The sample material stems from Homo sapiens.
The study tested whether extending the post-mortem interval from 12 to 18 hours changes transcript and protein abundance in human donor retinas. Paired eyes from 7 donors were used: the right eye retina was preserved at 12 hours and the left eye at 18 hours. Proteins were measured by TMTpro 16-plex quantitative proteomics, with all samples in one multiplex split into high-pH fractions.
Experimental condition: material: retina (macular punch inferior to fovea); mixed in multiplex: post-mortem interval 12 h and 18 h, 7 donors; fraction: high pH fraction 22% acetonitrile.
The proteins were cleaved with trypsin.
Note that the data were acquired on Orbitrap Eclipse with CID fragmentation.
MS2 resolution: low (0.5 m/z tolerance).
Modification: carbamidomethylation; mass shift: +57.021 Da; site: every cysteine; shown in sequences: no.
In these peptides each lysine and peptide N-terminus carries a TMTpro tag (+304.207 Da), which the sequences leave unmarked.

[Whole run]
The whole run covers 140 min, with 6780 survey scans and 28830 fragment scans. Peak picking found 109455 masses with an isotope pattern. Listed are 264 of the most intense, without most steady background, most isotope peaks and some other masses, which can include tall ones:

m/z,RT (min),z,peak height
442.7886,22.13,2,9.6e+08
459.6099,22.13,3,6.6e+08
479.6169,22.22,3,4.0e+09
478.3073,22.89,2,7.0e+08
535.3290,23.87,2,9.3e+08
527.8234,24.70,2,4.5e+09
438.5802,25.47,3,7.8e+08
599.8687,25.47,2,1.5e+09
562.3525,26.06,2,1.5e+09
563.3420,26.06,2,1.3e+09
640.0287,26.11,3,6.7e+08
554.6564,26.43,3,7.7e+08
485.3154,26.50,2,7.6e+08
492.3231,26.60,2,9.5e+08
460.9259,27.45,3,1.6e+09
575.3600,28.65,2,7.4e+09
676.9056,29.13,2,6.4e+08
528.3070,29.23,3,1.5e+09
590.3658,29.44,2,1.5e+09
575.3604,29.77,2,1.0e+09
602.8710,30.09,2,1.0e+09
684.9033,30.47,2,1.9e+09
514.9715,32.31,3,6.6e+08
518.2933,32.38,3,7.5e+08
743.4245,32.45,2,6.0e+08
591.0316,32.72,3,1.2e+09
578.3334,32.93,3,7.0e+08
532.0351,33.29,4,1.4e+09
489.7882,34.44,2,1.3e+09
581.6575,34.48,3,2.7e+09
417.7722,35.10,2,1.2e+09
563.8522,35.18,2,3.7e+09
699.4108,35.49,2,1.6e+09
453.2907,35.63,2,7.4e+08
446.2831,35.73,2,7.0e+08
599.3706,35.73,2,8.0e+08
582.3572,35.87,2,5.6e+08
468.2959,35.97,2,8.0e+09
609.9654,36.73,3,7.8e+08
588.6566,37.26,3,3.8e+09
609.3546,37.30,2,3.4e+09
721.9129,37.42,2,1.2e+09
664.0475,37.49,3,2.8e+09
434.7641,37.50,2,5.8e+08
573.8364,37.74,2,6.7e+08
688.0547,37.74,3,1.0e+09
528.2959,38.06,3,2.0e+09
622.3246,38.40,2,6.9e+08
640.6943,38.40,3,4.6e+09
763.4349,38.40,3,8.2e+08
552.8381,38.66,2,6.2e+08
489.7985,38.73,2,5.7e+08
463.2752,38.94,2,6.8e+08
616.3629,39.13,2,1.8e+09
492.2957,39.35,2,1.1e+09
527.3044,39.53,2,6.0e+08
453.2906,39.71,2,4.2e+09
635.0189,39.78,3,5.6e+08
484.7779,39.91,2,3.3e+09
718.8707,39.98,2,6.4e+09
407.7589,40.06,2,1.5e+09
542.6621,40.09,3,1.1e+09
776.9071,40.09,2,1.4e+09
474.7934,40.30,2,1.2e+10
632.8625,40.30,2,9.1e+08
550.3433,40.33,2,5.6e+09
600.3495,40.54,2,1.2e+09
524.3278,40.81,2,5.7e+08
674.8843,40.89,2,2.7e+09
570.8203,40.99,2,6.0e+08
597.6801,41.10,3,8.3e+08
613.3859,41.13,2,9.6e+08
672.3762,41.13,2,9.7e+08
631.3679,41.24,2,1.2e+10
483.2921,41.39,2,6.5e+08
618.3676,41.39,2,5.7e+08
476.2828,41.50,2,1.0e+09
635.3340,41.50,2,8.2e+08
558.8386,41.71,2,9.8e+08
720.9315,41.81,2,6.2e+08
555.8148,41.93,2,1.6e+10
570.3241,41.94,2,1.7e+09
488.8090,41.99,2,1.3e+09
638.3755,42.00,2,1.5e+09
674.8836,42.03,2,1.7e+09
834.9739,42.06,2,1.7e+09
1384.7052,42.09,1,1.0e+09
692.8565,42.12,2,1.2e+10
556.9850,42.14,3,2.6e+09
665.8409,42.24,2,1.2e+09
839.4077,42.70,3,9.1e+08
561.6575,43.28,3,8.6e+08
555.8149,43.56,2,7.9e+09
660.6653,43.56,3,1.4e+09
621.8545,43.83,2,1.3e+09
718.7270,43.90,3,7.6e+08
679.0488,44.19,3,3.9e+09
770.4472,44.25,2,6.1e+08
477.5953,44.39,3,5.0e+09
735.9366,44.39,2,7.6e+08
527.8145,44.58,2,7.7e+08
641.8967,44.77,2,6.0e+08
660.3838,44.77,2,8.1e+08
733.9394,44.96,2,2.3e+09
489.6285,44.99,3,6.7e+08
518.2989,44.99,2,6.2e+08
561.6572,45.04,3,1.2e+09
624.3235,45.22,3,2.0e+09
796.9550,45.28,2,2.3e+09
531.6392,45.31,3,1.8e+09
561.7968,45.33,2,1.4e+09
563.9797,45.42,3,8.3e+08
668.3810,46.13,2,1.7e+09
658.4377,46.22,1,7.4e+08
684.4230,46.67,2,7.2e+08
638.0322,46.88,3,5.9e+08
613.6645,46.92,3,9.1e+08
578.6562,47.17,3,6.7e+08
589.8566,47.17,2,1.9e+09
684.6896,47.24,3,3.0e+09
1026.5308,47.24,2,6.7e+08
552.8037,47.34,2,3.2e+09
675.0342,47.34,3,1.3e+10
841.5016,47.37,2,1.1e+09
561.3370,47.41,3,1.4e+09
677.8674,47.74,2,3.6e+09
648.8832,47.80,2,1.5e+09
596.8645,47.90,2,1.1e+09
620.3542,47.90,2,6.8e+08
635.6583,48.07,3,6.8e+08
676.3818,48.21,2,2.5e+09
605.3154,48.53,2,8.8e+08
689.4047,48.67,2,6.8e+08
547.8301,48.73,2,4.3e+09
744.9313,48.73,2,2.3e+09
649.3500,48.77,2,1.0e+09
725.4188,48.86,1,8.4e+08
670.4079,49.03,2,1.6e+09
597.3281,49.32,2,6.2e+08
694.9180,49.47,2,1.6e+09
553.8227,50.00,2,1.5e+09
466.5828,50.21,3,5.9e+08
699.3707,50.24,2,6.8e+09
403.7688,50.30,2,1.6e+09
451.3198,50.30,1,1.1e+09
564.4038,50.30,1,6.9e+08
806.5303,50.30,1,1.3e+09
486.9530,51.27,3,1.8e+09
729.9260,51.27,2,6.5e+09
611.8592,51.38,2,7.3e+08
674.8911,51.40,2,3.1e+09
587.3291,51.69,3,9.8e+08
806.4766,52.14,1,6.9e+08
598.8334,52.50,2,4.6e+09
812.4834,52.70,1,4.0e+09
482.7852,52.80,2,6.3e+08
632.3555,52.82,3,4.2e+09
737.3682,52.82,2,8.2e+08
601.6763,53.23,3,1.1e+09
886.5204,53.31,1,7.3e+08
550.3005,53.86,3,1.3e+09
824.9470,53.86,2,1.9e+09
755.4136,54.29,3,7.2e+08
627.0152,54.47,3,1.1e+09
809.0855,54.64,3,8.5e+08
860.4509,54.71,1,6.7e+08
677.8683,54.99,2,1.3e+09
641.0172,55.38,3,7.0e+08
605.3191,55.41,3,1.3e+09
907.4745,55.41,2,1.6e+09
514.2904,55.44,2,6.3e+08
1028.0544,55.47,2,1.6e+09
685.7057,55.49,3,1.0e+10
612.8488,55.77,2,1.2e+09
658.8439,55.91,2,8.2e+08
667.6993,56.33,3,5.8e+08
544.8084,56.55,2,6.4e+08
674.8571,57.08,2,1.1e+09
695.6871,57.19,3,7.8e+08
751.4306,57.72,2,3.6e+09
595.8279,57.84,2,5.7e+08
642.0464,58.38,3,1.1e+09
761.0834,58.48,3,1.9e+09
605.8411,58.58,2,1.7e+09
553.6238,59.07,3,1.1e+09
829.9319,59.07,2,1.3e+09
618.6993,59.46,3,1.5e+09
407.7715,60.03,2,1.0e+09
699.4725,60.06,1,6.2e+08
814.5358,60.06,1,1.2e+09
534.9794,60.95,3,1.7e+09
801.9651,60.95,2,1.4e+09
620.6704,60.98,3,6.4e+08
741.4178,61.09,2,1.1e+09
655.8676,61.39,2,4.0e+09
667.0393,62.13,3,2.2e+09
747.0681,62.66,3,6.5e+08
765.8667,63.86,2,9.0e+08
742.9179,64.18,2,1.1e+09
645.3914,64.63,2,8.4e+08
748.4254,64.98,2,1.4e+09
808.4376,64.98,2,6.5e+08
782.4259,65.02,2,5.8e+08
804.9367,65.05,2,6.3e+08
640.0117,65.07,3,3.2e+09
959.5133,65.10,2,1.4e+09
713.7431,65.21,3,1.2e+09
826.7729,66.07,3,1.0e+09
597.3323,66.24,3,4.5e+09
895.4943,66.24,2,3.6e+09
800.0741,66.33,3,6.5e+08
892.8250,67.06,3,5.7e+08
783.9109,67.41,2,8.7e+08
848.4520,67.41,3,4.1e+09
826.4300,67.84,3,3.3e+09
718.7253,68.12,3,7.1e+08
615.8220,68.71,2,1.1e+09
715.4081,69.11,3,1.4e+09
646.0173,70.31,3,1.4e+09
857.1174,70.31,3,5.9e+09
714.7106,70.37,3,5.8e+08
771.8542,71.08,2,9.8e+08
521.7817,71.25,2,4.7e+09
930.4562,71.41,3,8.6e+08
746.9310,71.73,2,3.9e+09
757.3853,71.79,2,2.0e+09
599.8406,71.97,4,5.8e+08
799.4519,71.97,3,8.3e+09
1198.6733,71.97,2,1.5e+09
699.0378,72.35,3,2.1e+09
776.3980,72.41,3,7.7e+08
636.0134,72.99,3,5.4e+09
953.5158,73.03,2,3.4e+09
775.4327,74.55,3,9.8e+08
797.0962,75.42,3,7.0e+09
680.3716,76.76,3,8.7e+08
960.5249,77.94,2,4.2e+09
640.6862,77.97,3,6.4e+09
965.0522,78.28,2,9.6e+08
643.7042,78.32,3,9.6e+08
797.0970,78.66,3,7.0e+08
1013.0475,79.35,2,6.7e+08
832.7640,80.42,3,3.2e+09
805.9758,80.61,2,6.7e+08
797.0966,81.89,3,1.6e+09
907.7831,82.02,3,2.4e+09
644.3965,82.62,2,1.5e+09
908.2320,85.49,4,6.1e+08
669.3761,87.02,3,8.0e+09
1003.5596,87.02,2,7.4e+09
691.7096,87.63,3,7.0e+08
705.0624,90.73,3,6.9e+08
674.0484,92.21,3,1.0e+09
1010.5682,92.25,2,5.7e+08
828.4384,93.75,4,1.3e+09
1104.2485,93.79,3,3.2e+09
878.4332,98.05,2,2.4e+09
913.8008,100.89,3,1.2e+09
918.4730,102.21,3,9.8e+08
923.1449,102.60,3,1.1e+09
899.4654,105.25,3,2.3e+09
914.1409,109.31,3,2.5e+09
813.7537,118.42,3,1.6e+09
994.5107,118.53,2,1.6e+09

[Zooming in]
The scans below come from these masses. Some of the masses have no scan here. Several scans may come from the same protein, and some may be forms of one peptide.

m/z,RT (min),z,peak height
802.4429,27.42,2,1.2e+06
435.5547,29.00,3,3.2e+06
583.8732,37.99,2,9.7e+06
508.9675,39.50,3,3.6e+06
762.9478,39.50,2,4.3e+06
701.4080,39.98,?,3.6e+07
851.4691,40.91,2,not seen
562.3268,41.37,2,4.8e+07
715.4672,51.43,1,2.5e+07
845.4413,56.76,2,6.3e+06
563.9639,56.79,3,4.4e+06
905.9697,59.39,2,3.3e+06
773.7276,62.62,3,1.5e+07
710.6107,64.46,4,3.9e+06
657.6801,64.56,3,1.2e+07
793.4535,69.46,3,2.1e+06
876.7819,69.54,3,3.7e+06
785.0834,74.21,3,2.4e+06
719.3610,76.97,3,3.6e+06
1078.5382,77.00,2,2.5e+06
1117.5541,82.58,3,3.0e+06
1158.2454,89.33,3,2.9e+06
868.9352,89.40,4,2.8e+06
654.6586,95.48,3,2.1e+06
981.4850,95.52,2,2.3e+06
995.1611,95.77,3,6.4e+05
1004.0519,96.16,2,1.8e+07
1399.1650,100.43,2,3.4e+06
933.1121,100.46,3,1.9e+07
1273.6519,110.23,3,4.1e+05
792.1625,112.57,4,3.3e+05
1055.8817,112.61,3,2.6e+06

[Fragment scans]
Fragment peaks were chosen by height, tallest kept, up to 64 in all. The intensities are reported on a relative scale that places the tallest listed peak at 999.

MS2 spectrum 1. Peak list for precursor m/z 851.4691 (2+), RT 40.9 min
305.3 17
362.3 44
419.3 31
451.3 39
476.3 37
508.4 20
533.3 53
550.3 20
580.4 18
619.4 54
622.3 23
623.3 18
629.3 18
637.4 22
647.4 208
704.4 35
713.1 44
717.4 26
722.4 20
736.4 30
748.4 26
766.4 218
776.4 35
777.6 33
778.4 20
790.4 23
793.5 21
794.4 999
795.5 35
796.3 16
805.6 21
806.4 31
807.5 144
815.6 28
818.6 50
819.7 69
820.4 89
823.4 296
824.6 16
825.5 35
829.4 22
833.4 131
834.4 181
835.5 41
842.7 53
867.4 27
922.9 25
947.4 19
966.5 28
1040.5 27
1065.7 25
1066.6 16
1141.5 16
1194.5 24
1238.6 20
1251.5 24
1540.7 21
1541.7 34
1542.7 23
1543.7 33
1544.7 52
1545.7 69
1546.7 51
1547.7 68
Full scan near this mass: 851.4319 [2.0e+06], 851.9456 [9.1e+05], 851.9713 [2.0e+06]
Matched peaks: 451.3 y1, 508.4 y2, 637.4 y3, 766.4 y4, 867.4 y5, 966.5 y6, 736.4 b4, 1065.7 b7, 1194.5 b8, 1251.5 b9, 748.4 y4-H2O, 807.5 a5, 1066.6 b7 isotope
Best candidate: CGTIVTEEGK
Posterior probability: 0.90
From: Eukaryotic peptide chain release factor subunit 1 (ETF1, P62495)

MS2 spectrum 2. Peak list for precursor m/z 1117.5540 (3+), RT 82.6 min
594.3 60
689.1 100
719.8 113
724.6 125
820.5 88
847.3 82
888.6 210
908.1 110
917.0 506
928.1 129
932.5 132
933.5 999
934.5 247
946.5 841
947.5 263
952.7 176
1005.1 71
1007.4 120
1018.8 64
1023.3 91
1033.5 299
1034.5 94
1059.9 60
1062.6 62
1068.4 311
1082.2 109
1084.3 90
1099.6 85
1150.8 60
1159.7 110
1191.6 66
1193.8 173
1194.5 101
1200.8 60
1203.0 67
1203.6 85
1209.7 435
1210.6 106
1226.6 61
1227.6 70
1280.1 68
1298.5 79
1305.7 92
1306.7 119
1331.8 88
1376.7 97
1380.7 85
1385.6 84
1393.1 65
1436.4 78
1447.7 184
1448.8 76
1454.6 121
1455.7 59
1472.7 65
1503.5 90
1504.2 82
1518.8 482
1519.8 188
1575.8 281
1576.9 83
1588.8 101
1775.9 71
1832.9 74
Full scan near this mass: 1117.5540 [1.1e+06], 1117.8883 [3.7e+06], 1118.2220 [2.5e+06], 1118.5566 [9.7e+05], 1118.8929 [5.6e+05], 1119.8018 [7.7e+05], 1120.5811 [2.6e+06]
Matched peaks: 946.5 y9, 1033.5 y10, 1191.6 y12, 1306.7 y13, 1775.9 y18, 888.6 y18++, 1832.9 y19, 917.0 y19++, 952.7 y20++, 1209.7 y25++, 594.3 b3, 820.5 b5, 933.5 b6, 1305.7 b9, 1376.7 b10, 689.1 b10++, 1447.7 b11, 724.6 b11++, 1518.8 b12, 1575.8 b13, 1159.7 b21++, 1203.0 b22++, 1280.1 b24++, 1380.7 b26++, 1454.6 b27++, 1588.8 b30++, 908.1 y19-H2O++, 1023.3 b18++ or y22++, 934.5 b6 isotope, 947.5 y9 isotope, 1034.5 y10 isotope, 1448.8 b11 isotope, 1519.8 b12 isotope, 1576.9 b13 isotope
Best candidate: SDSPEIPFQAAAGPSDGLDASSPGNSFVGLR
Posterior probability: 0.90
From: TP53-binding protein 1 (TP53BP1, Q12888)

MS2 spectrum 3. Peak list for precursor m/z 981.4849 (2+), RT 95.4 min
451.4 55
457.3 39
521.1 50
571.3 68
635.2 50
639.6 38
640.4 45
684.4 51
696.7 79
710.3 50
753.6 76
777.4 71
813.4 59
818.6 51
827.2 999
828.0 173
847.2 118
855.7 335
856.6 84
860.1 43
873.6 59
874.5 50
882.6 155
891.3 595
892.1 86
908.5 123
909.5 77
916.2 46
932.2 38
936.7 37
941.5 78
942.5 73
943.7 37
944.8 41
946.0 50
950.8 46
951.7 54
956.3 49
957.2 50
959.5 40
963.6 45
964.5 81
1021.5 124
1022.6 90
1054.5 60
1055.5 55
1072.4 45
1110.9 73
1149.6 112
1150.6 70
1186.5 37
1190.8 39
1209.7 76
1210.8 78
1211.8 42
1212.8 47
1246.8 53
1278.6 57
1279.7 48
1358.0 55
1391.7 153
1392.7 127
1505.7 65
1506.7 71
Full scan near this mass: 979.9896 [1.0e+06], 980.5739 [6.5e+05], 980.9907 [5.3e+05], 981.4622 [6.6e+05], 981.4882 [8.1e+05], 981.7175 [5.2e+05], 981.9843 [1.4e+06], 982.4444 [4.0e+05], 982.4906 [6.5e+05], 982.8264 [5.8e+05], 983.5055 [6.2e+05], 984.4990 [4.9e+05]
Matched peaks: 457.3 y4, 571.3 y5, 684.4 y6, 813.4 y7, 941.5 y8, 1054.5 y9, 635.2 b3, 777.4 b5, 908.5 b6, 1021.5 b7, 1149.6 b8, 1278.6 b9, 1391.7 b10, 1505.7 b11, 909.5 b6 isotope, 1022.6 b7 isotope, 1150.6 b8 isotope, 1279.7 b9 isotope, 1392.7 b10 isotope, 1506.7 b11 isotope
Best candidate: NSEAAMLQELNFGAY
Posterior probability: 0.99
From: Protein arginine N-methyltransferase 5 (PRMT5, O14744)

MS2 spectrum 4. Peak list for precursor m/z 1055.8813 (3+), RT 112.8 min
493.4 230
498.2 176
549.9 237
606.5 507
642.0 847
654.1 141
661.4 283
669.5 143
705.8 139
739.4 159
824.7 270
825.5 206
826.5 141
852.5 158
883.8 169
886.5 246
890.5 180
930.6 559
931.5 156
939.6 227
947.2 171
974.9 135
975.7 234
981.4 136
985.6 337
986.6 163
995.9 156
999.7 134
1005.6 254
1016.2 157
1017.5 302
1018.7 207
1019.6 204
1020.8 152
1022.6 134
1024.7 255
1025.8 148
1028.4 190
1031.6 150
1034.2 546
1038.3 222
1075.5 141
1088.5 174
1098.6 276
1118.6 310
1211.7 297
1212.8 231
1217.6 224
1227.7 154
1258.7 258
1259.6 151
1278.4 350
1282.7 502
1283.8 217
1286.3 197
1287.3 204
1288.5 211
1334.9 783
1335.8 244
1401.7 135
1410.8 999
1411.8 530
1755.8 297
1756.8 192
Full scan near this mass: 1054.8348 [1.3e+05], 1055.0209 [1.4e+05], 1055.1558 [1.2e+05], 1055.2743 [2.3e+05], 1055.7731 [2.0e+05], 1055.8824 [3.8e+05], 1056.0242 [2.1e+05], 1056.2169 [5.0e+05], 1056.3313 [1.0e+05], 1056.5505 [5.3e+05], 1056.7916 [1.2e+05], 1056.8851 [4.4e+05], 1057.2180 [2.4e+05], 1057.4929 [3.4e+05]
Matched peaks: 498.2 y4, 1017.5 y9, 1088.5 y10, 1217.6 y11, 1288.5 y12, 1401.7 y13, 1755.8 y17, 661.4 b3, 886.5 b6, 985.6 b7, 493.4 b7++, 1098.6 b8, 549.9 b8++, 1211.7 b9, 606.5 b9++, 1282.7 b10, 642.0 b10++, 1410.8 b11, 939.6 b16++, 1118.6 b20++, 1278.4 b23++, 1334.9 b24++, 930.6 b16-H2O++ or y8, 986.6 b7 isotope, 1018.7 y9 isotope, 1212.8 b9 isotope, 1283.8 b10 isotope, 1411.8 b11 isotope, 1756.8 y17 isotope
Best candidate: VQEPGAVLLAQPGEALAEASGDFISTQY
Posterior probability: 0.99
From: Telomeric repeat-binding factor 2-interacting protein 1 (TERF2IP, Q9NYB0)

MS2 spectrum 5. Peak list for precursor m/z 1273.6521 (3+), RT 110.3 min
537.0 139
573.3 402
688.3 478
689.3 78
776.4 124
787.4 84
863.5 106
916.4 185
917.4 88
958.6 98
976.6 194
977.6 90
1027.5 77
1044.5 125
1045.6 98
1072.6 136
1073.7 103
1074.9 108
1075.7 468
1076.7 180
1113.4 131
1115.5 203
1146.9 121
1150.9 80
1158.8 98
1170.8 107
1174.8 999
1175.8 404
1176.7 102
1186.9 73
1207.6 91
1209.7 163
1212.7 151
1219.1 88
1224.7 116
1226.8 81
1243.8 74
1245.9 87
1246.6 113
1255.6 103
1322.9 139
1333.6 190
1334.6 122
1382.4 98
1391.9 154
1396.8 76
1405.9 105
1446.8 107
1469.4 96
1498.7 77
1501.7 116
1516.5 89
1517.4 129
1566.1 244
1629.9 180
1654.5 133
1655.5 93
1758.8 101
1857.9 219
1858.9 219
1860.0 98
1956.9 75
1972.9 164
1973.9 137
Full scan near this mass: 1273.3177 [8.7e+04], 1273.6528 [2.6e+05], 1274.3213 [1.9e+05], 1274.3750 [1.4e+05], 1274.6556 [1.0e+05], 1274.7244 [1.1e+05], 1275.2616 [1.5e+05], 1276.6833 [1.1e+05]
Matched peaks: 573.3 y5, 688.3 y6, 787.4 y7, 916.4 y8, 1044.5 y9, 1115.5 y10, 1246.6 y11, 1333.6 y12, 1446.8 y13, 1074.9 y20++, 1224.7 y23++, 1322.9 y25++, 776.4 b4, 863.5 b5, 976.6 b6, 1075.7 b7, 1174.8 b8, 1186.9 b20++, 1516.5 b26++, 1566.1 b27++, 1027.5 y9-NH3, 1469.4 y28-H2O++, 958.6 b6-H2O, 689.3 y6 isotope, 917.4 y8 isotope, 977.6 b6 isotope, 1045.6 y9 isotope, 1076.7 b7 isotope, 1175.8 b8 isotope, 1334.6 y12 isotope
Best candidate: QETISLVVVPSNVDIATTEALSMAQEVDPEGDR with an M+1 precursor
Posterior probability: 0.98
From: Interferon-induced GTP-binding protein Mx1 (MX1, P20591)

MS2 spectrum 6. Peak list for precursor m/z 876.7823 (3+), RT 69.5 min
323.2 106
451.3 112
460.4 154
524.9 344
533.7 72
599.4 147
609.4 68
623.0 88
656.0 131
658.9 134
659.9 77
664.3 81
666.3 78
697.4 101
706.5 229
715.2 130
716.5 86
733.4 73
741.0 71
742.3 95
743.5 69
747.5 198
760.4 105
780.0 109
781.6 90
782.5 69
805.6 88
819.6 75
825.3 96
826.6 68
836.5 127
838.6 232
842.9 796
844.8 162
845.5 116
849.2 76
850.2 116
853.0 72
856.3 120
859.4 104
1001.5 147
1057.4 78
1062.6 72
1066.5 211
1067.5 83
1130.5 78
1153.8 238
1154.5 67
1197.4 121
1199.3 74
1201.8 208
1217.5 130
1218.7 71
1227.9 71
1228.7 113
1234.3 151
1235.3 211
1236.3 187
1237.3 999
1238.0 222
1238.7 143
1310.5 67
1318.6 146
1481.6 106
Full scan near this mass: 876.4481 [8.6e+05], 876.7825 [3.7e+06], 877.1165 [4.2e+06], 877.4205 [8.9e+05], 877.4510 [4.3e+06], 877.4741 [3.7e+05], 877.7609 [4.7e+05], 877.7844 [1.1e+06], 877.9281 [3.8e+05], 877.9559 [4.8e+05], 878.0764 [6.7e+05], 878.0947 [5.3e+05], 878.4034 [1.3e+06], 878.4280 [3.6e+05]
Matched peaks: no assignments
Best candidate: no confident match

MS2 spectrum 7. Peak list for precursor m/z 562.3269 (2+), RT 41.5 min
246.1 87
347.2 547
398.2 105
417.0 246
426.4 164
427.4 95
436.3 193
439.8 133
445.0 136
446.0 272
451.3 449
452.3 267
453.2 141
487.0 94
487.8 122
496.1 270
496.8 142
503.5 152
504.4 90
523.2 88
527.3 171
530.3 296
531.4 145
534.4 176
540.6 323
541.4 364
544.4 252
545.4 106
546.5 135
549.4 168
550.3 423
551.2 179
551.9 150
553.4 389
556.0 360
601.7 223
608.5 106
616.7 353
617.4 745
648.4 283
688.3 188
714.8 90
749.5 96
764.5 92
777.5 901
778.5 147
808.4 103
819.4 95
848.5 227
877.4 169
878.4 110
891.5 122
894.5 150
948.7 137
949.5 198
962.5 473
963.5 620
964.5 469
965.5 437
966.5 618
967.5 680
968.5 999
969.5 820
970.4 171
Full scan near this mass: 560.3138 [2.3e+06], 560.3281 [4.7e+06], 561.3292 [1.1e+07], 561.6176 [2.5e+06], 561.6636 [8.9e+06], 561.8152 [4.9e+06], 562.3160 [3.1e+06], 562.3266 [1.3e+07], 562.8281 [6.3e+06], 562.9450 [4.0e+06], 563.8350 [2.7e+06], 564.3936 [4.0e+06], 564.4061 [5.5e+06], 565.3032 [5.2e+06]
Matched peaks: 347.2 y3, 688.3 y6, 436.3 b1, 549.4 b2, 648.4 b3, 777.5 b4, 848.5 b5, 949.5 b6, 553.4 p-H2O++, 778.5 b4 isotope
Best candidate: MLVEATR
Posterior probability: 0.90
From: Telomeric repeat-binding factor 2-interacting protein 1 (TERF2IP, Q9NYB0)

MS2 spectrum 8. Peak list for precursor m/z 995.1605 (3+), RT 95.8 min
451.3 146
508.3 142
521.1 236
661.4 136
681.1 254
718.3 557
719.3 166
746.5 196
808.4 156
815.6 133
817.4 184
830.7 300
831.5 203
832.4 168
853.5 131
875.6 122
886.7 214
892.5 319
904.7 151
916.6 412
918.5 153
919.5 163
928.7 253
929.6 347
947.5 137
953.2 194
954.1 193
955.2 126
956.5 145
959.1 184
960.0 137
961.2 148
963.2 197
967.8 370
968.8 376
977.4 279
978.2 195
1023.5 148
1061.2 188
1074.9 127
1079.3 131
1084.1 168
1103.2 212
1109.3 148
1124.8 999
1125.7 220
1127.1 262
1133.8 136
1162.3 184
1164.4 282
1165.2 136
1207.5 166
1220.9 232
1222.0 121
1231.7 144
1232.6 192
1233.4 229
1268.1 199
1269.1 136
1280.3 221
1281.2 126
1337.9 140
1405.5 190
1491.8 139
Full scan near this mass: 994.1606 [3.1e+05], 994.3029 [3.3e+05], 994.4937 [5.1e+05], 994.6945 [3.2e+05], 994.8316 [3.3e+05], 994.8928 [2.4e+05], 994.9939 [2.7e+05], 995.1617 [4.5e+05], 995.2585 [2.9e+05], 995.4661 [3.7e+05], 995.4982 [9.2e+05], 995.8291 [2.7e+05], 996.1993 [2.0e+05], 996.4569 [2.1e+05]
Matched peaks: 661.4 y5, 718.3 y6, 817.4 y7, 918.5 y8, 1124.8 y20++, 1491.8 b11, 904.7 b14++, 968.8 b15++, 1084.1 b17++, 1133.8 b18++, 1162.3 b19++, 1405.5 b23++, 1233.4 y11 or y22++, 719.3 y6 isotope
Best candidate: VNAFNQDITALMQGEETVGEEDIR
Posterior probability: 0.90
From: Interferon-induced GTP-binding protein Mx1 (MX1, P20591)

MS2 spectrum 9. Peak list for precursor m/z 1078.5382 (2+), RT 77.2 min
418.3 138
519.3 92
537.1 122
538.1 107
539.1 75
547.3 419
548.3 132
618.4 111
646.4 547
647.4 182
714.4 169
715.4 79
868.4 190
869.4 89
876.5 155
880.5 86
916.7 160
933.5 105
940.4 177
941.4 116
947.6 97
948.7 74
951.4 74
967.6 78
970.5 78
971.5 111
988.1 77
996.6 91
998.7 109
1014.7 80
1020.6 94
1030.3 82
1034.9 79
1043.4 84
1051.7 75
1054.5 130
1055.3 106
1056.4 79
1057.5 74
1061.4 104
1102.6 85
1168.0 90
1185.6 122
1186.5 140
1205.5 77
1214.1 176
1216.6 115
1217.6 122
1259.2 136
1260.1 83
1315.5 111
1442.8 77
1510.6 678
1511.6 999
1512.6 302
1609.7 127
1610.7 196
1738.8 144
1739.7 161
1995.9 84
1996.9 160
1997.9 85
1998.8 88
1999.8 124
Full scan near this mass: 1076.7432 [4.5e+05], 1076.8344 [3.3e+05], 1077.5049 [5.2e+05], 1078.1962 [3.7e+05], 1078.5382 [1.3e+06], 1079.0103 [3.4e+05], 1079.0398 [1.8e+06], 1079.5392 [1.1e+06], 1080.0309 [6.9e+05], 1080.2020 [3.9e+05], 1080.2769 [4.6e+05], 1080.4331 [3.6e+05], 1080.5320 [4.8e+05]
Matched peaks: 714.4 y6, 940.4 y8, 1054.5 y9, 1185.6 y10, 1510.6 y13, 1609.7 y14, 1738.8 y15, 418.3 b1, 547.3 b2, 646.4 b3, 971.5 b6, 1102.6 b7, 1216.6 b8, 1442.8 b10, 519.3 a2, 618.4 a3, 548.3 b2 isotope, 647.4 b3 isotope, 941.4 y8 isotope, 1055.3 y9 isotope, 1739.7 y15 isotope
Best candidate: LEVPVEMNPEGYMTSR
Posterior probability: 0.90
From: Basal cell adhesion molecule (BCAM, P50895)

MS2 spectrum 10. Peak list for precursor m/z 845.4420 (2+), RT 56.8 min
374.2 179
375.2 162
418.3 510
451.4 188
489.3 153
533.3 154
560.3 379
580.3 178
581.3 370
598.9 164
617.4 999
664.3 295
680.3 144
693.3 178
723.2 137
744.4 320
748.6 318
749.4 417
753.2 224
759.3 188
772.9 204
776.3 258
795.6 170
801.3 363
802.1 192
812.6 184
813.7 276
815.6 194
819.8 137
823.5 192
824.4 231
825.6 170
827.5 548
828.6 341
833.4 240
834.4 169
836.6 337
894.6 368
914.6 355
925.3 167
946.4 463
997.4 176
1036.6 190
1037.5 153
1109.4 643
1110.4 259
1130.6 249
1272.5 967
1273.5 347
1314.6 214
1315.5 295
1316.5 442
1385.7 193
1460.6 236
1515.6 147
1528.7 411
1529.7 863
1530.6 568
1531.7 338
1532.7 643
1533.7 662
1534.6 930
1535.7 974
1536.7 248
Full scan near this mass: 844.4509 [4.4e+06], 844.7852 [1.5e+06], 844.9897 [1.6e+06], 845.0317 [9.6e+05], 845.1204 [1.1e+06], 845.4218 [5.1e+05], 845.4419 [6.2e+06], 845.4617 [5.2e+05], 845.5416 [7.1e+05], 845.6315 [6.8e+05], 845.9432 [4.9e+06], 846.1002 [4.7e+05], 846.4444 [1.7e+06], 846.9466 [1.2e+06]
Matched peaks: 374.2 y4, 560.3 y6, 776.3 y8, 946.4 y10, 1109.4 y11, 1272.5 y12, 418.3 b1, 581.3 b2, 744.4 b3, 801.3 b4, 914.6 b5, 1130.6 b7, 1316.5 b9, 1515.6 b12, 759.3 y8-NH3, 836.6 p-H2O++, 802.1 b4 isotope, 1110.4 y11 isotope, 1273.5 y12 isotope
Best candidate: LYYGLSEGEAAGR
Posterior probability: 0.99
From: Vacuolar protein sorting-associated protein 51 homolog (VPS51, Q9UID3)

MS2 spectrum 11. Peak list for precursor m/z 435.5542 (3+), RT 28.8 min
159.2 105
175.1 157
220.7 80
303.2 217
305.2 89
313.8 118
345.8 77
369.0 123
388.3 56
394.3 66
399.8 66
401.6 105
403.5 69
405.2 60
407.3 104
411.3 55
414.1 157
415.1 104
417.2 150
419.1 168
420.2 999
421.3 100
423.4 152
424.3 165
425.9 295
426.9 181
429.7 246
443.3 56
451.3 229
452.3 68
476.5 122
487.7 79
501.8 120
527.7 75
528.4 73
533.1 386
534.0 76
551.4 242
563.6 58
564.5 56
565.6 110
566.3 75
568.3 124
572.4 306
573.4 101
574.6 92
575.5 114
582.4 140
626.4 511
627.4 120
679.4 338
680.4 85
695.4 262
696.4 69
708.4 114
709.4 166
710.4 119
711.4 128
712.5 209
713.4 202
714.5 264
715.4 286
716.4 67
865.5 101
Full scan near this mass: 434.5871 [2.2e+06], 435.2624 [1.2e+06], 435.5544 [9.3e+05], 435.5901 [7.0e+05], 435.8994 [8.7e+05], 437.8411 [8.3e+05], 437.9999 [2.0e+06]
Matched peaks: 175.1 y1, 303.2 y2, 220.7 y3++, 626.4 y4, 313.8 y4++, 443.3 y6++, 420.2 b1, 551.4 b2, 679.4 b3, 865.5 b4, 501.8 b5++, 424.3 b4-H2O++, 429.7 p-H2O+++, 159.2 Imm-W, 421.3 b1 isotope, 627.4 y4 isotope, 680.4 b3 isotope
Best candidate: DMQWHQR
Posterior probability: 0.98
From: Beta-crystallin B2 (CRYBB2, P43320)

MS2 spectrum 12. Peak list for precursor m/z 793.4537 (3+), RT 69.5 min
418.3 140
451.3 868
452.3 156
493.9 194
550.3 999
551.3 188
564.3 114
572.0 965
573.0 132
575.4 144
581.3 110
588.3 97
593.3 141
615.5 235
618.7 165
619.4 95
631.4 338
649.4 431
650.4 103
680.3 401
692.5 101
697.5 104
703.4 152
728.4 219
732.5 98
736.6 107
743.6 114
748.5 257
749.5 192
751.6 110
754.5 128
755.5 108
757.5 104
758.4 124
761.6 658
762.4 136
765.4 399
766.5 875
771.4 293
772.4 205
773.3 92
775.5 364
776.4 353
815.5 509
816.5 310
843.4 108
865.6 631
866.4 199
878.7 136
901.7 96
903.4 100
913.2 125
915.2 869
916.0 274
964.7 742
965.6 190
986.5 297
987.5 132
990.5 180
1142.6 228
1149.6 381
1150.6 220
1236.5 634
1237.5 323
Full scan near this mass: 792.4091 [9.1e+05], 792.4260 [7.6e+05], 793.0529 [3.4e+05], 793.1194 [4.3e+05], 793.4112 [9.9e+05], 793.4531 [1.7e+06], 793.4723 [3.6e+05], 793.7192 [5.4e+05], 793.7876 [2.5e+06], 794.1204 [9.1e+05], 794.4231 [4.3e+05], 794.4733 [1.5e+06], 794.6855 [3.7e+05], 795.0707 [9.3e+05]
Matched peaks: 451.3 y1, 550.3 y2, 649.4 y3, 748.5 y4, 1142.6 y8, 572.0 y8++, 615.5 y9++, 418.3 b1, 986.5 b7, 1149.6 b8, 575.4 b8++, 1236.5 b9, 751.6 b12++, 865.6 b14++, 915.2 b15++, 964.7 b16++, 631.4 y3-H2O, 452.3 y1 isotope, 551.3 y2 isotope, 650.4 y3 isotope, 987.5 b7 isotope, 1150.6 b8 isotope, 1237.5 b9 isotope
Best candidate: LEEGGPVYSPPAEVVVK
Posterior probability: 0.99
From: Mitochondrial proton/calcium exchanger protein (LETM1, O95202)

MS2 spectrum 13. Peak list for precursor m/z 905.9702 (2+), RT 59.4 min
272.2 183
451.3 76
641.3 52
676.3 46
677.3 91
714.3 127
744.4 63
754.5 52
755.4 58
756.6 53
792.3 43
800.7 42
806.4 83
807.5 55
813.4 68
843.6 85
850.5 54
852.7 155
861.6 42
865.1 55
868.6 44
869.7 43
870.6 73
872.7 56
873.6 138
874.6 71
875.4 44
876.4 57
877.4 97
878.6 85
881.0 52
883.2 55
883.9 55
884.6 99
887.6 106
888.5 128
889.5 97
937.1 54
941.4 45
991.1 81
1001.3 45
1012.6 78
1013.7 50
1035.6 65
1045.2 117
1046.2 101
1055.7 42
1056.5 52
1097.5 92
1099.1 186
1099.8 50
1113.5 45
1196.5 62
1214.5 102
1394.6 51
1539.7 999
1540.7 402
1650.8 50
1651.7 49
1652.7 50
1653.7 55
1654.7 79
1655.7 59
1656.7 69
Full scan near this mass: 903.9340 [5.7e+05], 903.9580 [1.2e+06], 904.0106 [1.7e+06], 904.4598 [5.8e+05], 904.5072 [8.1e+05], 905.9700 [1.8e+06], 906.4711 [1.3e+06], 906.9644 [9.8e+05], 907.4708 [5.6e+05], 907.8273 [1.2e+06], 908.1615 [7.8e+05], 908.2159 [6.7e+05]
Matched peaks: 272.2 y2, 870.6 y8, 1097.5 y10, 714.3 b3, 813.4 b4, 941.4 b5, 1012.6 b6, 1113.5 b7, 1214.5 b8, 1539.7 b11, 1196.5 b8-H2O, 1013.7 b6 isotope, 1540.7 b11 isotope
Best candidate: YMDVQATTPLDPR
Posterior probability: 0.99
From: Cysteine desulfurase (NFS1, Q9Y697)

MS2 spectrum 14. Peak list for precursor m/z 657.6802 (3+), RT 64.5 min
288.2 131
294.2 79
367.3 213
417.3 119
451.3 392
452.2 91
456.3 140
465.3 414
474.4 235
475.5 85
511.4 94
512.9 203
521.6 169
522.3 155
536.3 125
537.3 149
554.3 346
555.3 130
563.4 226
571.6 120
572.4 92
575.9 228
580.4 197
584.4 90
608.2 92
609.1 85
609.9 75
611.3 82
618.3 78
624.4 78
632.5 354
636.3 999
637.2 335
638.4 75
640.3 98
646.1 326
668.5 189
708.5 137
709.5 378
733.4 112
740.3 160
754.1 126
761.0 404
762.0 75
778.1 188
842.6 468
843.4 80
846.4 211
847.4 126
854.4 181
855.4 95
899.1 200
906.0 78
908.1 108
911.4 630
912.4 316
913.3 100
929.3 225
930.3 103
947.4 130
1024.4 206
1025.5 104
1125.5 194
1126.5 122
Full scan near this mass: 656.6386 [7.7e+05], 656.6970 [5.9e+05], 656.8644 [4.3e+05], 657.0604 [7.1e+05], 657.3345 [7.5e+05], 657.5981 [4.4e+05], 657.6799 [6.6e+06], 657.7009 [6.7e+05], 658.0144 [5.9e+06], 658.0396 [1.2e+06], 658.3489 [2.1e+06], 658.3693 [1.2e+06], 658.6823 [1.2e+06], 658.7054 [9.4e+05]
Matched peaks: 288.2 y2, 417.3 y3, 554.3 y4, 740.3 y5, 854.4 y6, 911.4 y7, 456.3 y7++, 1024.4 y8, 512.9 y8++, 1125.5 y9, 563.4 y9++, 668.5 y11++, 636.3 b3, 733.4 b4, 846.4 b5, 947.4 b6, 709.5 b10++, 778.1 b11++, 842.6 b12++, 899.1 b13++, 618.3 b3-H2O, 555.3 y4 isotope, 637.2 b3 isotope, 847.4 b5 isotope, 855.4 y6 isotope, 912.4 y7 isotope, 1025.5 y8 isotope, 1126.5 y9 isotope
Best candidate: SEDPLTLGNWHELR
Posterior probability: 0.99
From: Pikachurin (EGFLAM, Q63HQ2)

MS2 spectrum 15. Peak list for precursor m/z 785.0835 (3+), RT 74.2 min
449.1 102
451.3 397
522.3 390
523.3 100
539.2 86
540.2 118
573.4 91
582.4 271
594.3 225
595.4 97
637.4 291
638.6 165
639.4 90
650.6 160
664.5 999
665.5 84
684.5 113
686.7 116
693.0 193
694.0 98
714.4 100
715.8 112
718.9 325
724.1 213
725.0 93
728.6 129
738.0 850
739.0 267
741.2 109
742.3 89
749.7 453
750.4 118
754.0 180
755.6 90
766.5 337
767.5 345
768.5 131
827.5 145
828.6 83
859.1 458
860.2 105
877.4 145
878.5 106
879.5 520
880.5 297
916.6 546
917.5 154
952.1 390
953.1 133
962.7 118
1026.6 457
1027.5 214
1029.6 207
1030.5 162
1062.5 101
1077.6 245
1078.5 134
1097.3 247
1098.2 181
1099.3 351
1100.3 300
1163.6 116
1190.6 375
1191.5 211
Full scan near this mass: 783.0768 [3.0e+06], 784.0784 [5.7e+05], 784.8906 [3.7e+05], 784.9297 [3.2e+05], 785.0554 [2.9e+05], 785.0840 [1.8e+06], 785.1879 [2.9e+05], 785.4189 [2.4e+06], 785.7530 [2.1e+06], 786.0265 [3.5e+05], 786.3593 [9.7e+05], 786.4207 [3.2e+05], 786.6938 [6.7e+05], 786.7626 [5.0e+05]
Matched peaks: 451.3 y1, 522.3 y2, 637.4 y3, 766.5 y4, 879.5 y5, 1026.6 y6, 1163.6 y7, 582.4 y7++, 594.3 b3, 877.4 b6, 1077.6 b8, 539.2 b8++, 1190.6 b9, 664.5 b10++, 738.0 b11++, 859.1 b13++, 916.6 b14++, 952.1 b15++, 523.3 y2 isotope, 595.4 b3 isotope, 1027.5 y6 isotope, 1078.5 b8 isotope, 1191.5 b9 isotope
Best candidate: GMTPGEAEIHFLEN[+0.9840]AK
Posterior probability: 0.99
From: Band 4.1-like protein 1 (EPB41L1, Q9H4G0)

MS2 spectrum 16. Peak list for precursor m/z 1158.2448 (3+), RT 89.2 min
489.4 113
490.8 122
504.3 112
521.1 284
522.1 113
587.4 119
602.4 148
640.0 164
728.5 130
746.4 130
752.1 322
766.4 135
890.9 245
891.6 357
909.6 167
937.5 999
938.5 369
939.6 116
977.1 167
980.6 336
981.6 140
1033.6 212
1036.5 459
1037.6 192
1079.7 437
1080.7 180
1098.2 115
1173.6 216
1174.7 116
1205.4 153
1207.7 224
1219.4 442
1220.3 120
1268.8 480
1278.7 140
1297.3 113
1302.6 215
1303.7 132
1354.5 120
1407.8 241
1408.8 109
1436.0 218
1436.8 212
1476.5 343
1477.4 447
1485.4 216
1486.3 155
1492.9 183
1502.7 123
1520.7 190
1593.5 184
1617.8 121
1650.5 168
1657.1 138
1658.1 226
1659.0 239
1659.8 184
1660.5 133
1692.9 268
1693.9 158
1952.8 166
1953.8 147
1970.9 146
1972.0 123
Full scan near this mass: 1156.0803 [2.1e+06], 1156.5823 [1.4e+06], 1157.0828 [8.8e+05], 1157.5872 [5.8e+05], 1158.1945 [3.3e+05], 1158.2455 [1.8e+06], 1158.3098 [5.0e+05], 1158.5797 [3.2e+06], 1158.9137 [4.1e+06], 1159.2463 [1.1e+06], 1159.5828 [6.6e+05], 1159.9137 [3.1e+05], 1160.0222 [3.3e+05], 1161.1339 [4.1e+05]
Matched peaks: 504.3 y4, 766.4 y6, 937.5 y8, 1036.5 y9, 1173.6 y10, 587.4 y10++, 1302.6 y11, 1502.7 y13, 752.1 y13++, 1617.8 y14, 890.9 y15++, 1952.8 y17, 1033.6 y18++, 1098.2 y19++, 489.4 b2, 602.4 b3, 746.4 b5, 909.6 b6, 980.6 b7, 490.8 b7++, 1079.7 b8, 1207.7 b9, 1278.7 b10, 1692.9 b14, 1970.9 b16, 1219.4 b20++, 1268.8 b21++, 1297.3 b22++, 1354.5 b23++, 1485.4 b25++, 1593.5 b27++, 728.5 b5-H2O, 1476.5 b25-H2O++, 977.1 y17++ or b16-H2O++, 1407.8 b11 or y25++, 1436.0 b24++ or y26++, 1492.9 y27++ or a12, 938.5 y8 isotope, 981.6 b7 isotope, 1037.6 y9 isotope, 1080.7 b8 isotope, 1174.7 y10 isotope, 1303.7 y11 isotope, 1693.9 b14 isotope, 1953.8 y17 isotope, 1972.0 b16 isotope
Best candidate: ALLGSYAVQAELGDYDAEEHVGNYVSELR
Posterior probability: 0.99
From: Band 4.1-like protein 1 (EPB41L1, Q9H4G0)

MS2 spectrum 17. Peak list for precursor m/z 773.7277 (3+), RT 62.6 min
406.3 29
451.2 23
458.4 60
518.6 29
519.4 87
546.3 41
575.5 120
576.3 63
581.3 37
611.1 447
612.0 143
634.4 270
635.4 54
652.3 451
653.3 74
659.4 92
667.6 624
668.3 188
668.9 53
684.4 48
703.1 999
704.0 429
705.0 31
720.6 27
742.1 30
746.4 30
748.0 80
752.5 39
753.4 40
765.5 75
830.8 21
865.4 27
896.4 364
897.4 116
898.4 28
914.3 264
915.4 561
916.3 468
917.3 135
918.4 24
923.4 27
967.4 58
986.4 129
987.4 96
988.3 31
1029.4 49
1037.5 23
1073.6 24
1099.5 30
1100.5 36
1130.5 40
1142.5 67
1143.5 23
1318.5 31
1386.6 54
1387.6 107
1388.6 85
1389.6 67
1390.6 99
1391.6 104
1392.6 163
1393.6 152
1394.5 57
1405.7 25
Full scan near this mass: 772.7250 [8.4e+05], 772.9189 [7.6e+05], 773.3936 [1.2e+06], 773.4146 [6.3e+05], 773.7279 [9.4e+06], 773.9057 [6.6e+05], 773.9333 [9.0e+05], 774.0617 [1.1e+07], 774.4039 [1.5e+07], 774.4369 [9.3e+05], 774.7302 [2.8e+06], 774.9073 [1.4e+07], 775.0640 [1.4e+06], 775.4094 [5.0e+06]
Matched peaks: 546.3 y6, 915.4 y10, 986.4 y11, 1099.5 y12, 575.5 b9++, 611.1 b10++, 667.6 b11++, 703.1 b12++, 1037.5 b20++, 987.4 y11 isotope
Best candidate: GSGDVCGVLALAPGTNAGDGAR
Posterior probability: 0.60
From: Probable N-acetyltransferase 14 (NAT14, Q8WUY8), if the peptide is right

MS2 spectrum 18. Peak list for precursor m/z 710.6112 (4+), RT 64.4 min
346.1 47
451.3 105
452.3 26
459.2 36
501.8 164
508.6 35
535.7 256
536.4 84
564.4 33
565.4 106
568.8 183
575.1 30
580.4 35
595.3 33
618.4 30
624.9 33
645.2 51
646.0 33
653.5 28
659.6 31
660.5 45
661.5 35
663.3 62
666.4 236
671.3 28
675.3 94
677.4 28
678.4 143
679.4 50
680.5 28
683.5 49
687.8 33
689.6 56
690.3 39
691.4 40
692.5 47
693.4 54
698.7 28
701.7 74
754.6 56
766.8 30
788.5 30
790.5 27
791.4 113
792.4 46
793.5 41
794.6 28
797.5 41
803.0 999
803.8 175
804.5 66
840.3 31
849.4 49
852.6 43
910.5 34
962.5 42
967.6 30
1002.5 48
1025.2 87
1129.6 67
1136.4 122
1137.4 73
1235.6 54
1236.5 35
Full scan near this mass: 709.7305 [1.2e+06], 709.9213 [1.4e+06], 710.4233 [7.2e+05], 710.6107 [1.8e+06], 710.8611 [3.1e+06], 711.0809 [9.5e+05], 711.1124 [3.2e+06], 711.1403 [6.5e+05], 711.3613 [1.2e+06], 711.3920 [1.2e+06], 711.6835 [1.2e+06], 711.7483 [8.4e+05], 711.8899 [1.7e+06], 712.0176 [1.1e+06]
Matched peaks: 451.3 y1, 580.4 y2, 803.0 y11++, 535.7 y11+++, 967.6 y14++, 1025.2 y15++, 565.4 b2, 678.4 b3, 791.4 b4, 1235.6 b8, 690.3 y3-H2O, 1136.4 b7 or y7, 452.3 y1 isotope, 679.4 b3 isotope, 792.4 b4 isotope, 1236.5 b8 isotope
Best candidate: MEIIDDDVPSFHAHGYQEK
Posterior probability: 0.99
From: Beta-crystallin B2 (CRYBB2, P43320)

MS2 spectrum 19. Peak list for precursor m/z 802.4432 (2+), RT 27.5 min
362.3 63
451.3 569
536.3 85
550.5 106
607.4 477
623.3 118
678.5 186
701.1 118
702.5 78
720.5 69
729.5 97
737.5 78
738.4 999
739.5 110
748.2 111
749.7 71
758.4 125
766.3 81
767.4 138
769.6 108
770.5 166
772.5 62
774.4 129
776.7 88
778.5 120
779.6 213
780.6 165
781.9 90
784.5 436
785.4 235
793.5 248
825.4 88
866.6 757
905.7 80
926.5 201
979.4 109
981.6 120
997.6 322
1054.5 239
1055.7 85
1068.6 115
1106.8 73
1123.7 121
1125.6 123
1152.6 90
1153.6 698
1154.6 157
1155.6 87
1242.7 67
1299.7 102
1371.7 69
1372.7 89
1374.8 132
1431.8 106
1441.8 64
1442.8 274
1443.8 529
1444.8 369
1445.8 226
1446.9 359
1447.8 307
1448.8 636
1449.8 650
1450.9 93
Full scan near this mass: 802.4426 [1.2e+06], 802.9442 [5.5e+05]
Matched peaks: 451.3 y1, 550.5 y2, 607.4 y3, 678.5 y4, 779.6 y5, 866.6 y6, 981.6 y7, 1068.6 y8, 1155.6 y9, 1242.7 y10, 362.3 b1, 536.3 b3, 623.3 b4, 738.4 b5, 825.4 b6, 926.5 b7, 997.6 b8, 1054.5 b9, 1153.6 b10, 720.5 b5-H2O, 979.4 b8-H2O, 793.5 p-H2O++, 739.5 b5 isotope, 1055.7 b9 isotope, 1154.6 b10 isotope
Best candidate: GSSSDSTAGVK
Posterior probability: 0.99
From: Actin-histidine N-methyltransferase (SETD3, Q86TU7)

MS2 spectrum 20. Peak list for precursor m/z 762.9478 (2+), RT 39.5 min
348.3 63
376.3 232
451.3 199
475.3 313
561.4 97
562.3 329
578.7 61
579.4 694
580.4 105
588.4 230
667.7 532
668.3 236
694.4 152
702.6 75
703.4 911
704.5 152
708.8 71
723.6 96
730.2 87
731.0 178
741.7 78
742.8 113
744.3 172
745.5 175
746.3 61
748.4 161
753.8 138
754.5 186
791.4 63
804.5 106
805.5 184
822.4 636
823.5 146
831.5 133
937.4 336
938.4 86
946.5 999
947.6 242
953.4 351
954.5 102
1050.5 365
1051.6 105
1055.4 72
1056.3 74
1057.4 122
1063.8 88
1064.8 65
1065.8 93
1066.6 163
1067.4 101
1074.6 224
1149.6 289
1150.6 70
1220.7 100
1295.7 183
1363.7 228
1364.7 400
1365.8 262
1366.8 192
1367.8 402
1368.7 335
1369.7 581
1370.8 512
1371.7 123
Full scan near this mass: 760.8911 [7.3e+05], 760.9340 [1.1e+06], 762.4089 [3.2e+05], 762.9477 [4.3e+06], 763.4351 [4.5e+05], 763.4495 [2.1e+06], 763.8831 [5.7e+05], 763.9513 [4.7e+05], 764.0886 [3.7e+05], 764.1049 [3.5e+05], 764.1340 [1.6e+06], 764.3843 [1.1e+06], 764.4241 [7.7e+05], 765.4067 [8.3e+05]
Matched peaks: 451.3 y1, 579.4 y2, 694.4 y3, 822.4 y4, 937.4 y5, 1050.5 y6, 1149.6 y7, 376.3 b1, 475.3 b2, 588.4 b3, 703.4 b4, 831.5 b5, 946.5 b6, 1074.6 b7, 561.4 y2-H2O, 562.3 y2-NH3, 804.5 y4-H2O, 805.5 y4-NH3, 348.3 a1, 753.8 p-H2O++, 580.4 y2 isotope, 704.5 b4 isotope, 823.5 y4 isotope, 938.4 y5 isotope, 947.6 b6 isotope, 1051.6 y6 isotope, 1150.6 y7 isotope
Best candidate: AVLDQDQK
Posterior probability: 0.99
From: Adenosine kinase (ADK, P55263)

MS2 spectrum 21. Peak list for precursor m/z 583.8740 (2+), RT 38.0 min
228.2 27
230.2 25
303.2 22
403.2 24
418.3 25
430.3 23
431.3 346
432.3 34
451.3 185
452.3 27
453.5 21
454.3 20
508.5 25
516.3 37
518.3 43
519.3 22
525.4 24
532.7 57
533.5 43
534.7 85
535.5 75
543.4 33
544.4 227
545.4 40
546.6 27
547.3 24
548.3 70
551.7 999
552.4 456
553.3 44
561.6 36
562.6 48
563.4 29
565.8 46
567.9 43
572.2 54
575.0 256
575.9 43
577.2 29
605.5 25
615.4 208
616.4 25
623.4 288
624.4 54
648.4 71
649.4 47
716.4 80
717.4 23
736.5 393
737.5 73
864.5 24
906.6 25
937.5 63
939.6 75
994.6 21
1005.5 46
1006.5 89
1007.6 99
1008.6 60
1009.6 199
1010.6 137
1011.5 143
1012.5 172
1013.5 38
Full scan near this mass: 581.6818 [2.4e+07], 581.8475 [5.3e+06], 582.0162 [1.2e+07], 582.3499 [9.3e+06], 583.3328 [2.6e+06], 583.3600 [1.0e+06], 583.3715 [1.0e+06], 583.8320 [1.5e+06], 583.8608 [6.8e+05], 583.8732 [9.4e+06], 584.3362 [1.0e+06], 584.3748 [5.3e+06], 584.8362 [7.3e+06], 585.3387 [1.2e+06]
Matched peaks: no assignments
Best candidate: no confident match

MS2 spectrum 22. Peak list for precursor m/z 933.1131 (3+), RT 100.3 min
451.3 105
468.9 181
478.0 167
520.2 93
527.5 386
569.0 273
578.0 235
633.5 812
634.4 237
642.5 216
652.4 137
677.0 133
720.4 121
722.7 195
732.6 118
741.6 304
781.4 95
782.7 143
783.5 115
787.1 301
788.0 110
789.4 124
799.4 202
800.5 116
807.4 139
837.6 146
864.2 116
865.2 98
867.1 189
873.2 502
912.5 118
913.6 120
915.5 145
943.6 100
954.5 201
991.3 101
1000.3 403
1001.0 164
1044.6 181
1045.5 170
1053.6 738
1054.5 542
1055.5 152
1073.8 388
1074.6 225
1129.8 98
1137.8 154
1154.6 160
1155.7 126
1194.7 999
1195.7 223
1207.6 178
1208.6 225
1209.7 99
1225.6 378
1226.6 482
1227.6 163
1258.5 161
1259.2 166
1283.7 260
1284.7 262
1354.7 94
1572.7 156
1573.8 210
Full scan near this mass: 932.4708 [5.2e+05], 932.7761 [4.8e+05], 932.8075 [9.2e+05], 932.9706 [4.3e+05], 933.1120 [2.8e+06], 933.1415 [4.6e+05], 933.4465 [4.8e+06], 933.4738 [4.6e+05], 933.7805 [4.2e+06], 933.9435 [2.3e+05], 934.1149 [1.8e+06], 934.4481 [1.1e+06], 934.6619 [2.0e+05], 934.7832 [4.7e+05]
Matched peaks: 652.4 y5, 799.4 y6, 912.5 y7, 1225.6 y10, 1354.7 y11, 720.4 b4, 807.4 b5, 954.5 b6, 1053.6 b7, 527.5 b7++, 1154.6 b8, 1283.7 b9, 722.7 b10++, 1572.7 b11, 787.1 b11++, 943.6 b14++, 1000.3 b15++, 1073.8 b16++, 1137.8 b17++, 781.4 y6-H2O, 1207.6 y10-H2O, 1208.6 y10-NH3, 789.4 b5-H2O, 800.5 y6 isotope, 1054.5 b7 isotope, 1155.7 b8 isotope, 1209.7 y10-NH3 isotope, 1284.7 b9 isotope
Best candidate: SDVNSFVTECEPSELFQLQTY
Posterior probability: 0.99
From: Phosphatidate cytidylyltransferase 1 (CDS1, Q92903)

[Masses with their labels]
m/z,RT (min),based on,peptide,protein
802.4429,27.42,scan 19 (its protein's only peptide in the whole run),GSSSDSTAGVK,SETD3 (rests on one peptide)
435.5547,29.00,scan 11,DMQWHQR,CRYBB2
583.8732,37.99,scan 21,not assigned,-
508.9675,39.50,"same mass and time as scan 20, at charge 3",AVLDQDQK,ADK
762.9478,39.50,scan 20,AVLDQDQK,ADK
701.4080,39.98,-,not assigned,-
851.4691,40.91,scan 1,CGTIVTEEGK,ETF1
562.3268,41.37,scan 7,MLVEATR,TERF2IP
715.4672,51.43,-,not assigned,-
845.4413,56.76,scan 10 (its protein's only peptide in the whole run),LYYGLSEGEAAGR,VPS51 (rests on one peptide)
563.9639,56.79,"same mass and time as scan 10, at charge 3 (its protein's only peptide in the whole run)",LYYGLSEGEAAGR,VPS51 (rests on one peptide)
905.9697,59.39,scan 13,YMDVQATTPLDPR,NFS1
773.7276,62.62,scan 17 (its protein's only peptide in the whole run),GSGDVCGVLALAPGTNAGDGAR (uncertain),"NAT14, if the peptide is right (rests on one peptide)"
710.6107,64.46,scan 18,MEIIDDDVPSFHAHGYQEK,CRYBB2
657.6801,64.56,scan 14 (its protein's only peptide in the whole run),SEDPLTLGNWHELR,EGFLAM (rests on one peptide)
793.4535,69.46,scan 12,LEEGGPVYSPPAEVVVK,LETM1
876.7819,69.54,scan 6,not assigned,-
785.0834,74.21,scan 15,GMTPGEAEIHFLEN[+0.9840]AK,EPB41L1
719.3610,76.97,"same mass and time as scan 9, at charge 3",LEVPVEMNPEGYMTSR,BCAM
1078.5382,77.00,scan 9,LEVPVEMNPEGYMTSR,BCAM
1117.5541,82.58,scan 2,SDSPEIPFQAAAGPSDGLDASSPGNSFVGLR,TP53BP1
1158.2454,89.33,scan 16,ALLGSYAVQAELGDYDAEEHVGNYVSELR,EPB41L1
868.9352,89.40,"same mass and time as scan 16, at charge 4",ALLGSYAVQAELGDYDAEEHVGNYVSELR,EPB41L1
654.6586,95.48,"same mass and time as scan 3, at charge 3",NSEAAMLQELNFGAY,PRMT5
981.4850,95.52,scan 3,NSEAAMLQELNFGAY,PRMT5
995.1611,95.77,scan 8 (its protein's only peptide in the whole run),VNAFNQDITALMQGEETVGEEDIR,MX1 (rests on one peptide)
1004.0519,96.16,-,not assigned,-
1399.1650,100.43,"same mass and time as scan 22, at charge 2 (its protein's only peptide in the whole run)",SDVNSFVTECEPSELFQLQTY,CDS1 (rests on one peptide)
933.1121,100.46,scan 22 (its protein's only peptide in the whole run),SDVNSFVTECEPSELFQLQTY,CDS1 (rests on one peptide)
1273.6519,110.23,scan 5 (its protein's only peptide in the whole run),QETISLVVVPSNVDIATTEALSMAQEVDPEGDR with an M+1 precursor,MX1 (rests on one peptide)
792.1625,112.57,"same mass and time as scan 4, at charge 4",VQEPGAVLLAQPGEALAEASGDFISTQY,TERF2IP
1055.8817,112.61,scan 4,VQEPGAVLLAQPGEALAEASGDFISTQY,TERF2IP

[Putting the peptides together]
- Scans 4 and 7: 2 peptides of Telomeric repeat-binding factor 2-interacting protein 1 (TERF2IP, Q9NYB0). These scans cover residues 56-83 and 253-259 of its 399 residues.
- Scans 5 and 8: 2 peptides of Interferon-induced GTP-binding protein Mx1 (MX1, P20591). These scans cover residues 209-241 and 379-402 of its 662 residues.
- Scans 11 and 18: 2 peptides of Beta-crystallin B2 (CRYBB2, P43320). These scans cover residues 122-140 and 192-198 of its 205 residues.
- Scans 15 and 16: 2 peptides of Band 4.1-like protein 1 (EPB41L1, Q9H4G0). These scans cover residues 213-241 and 263-278 of its 881 residues.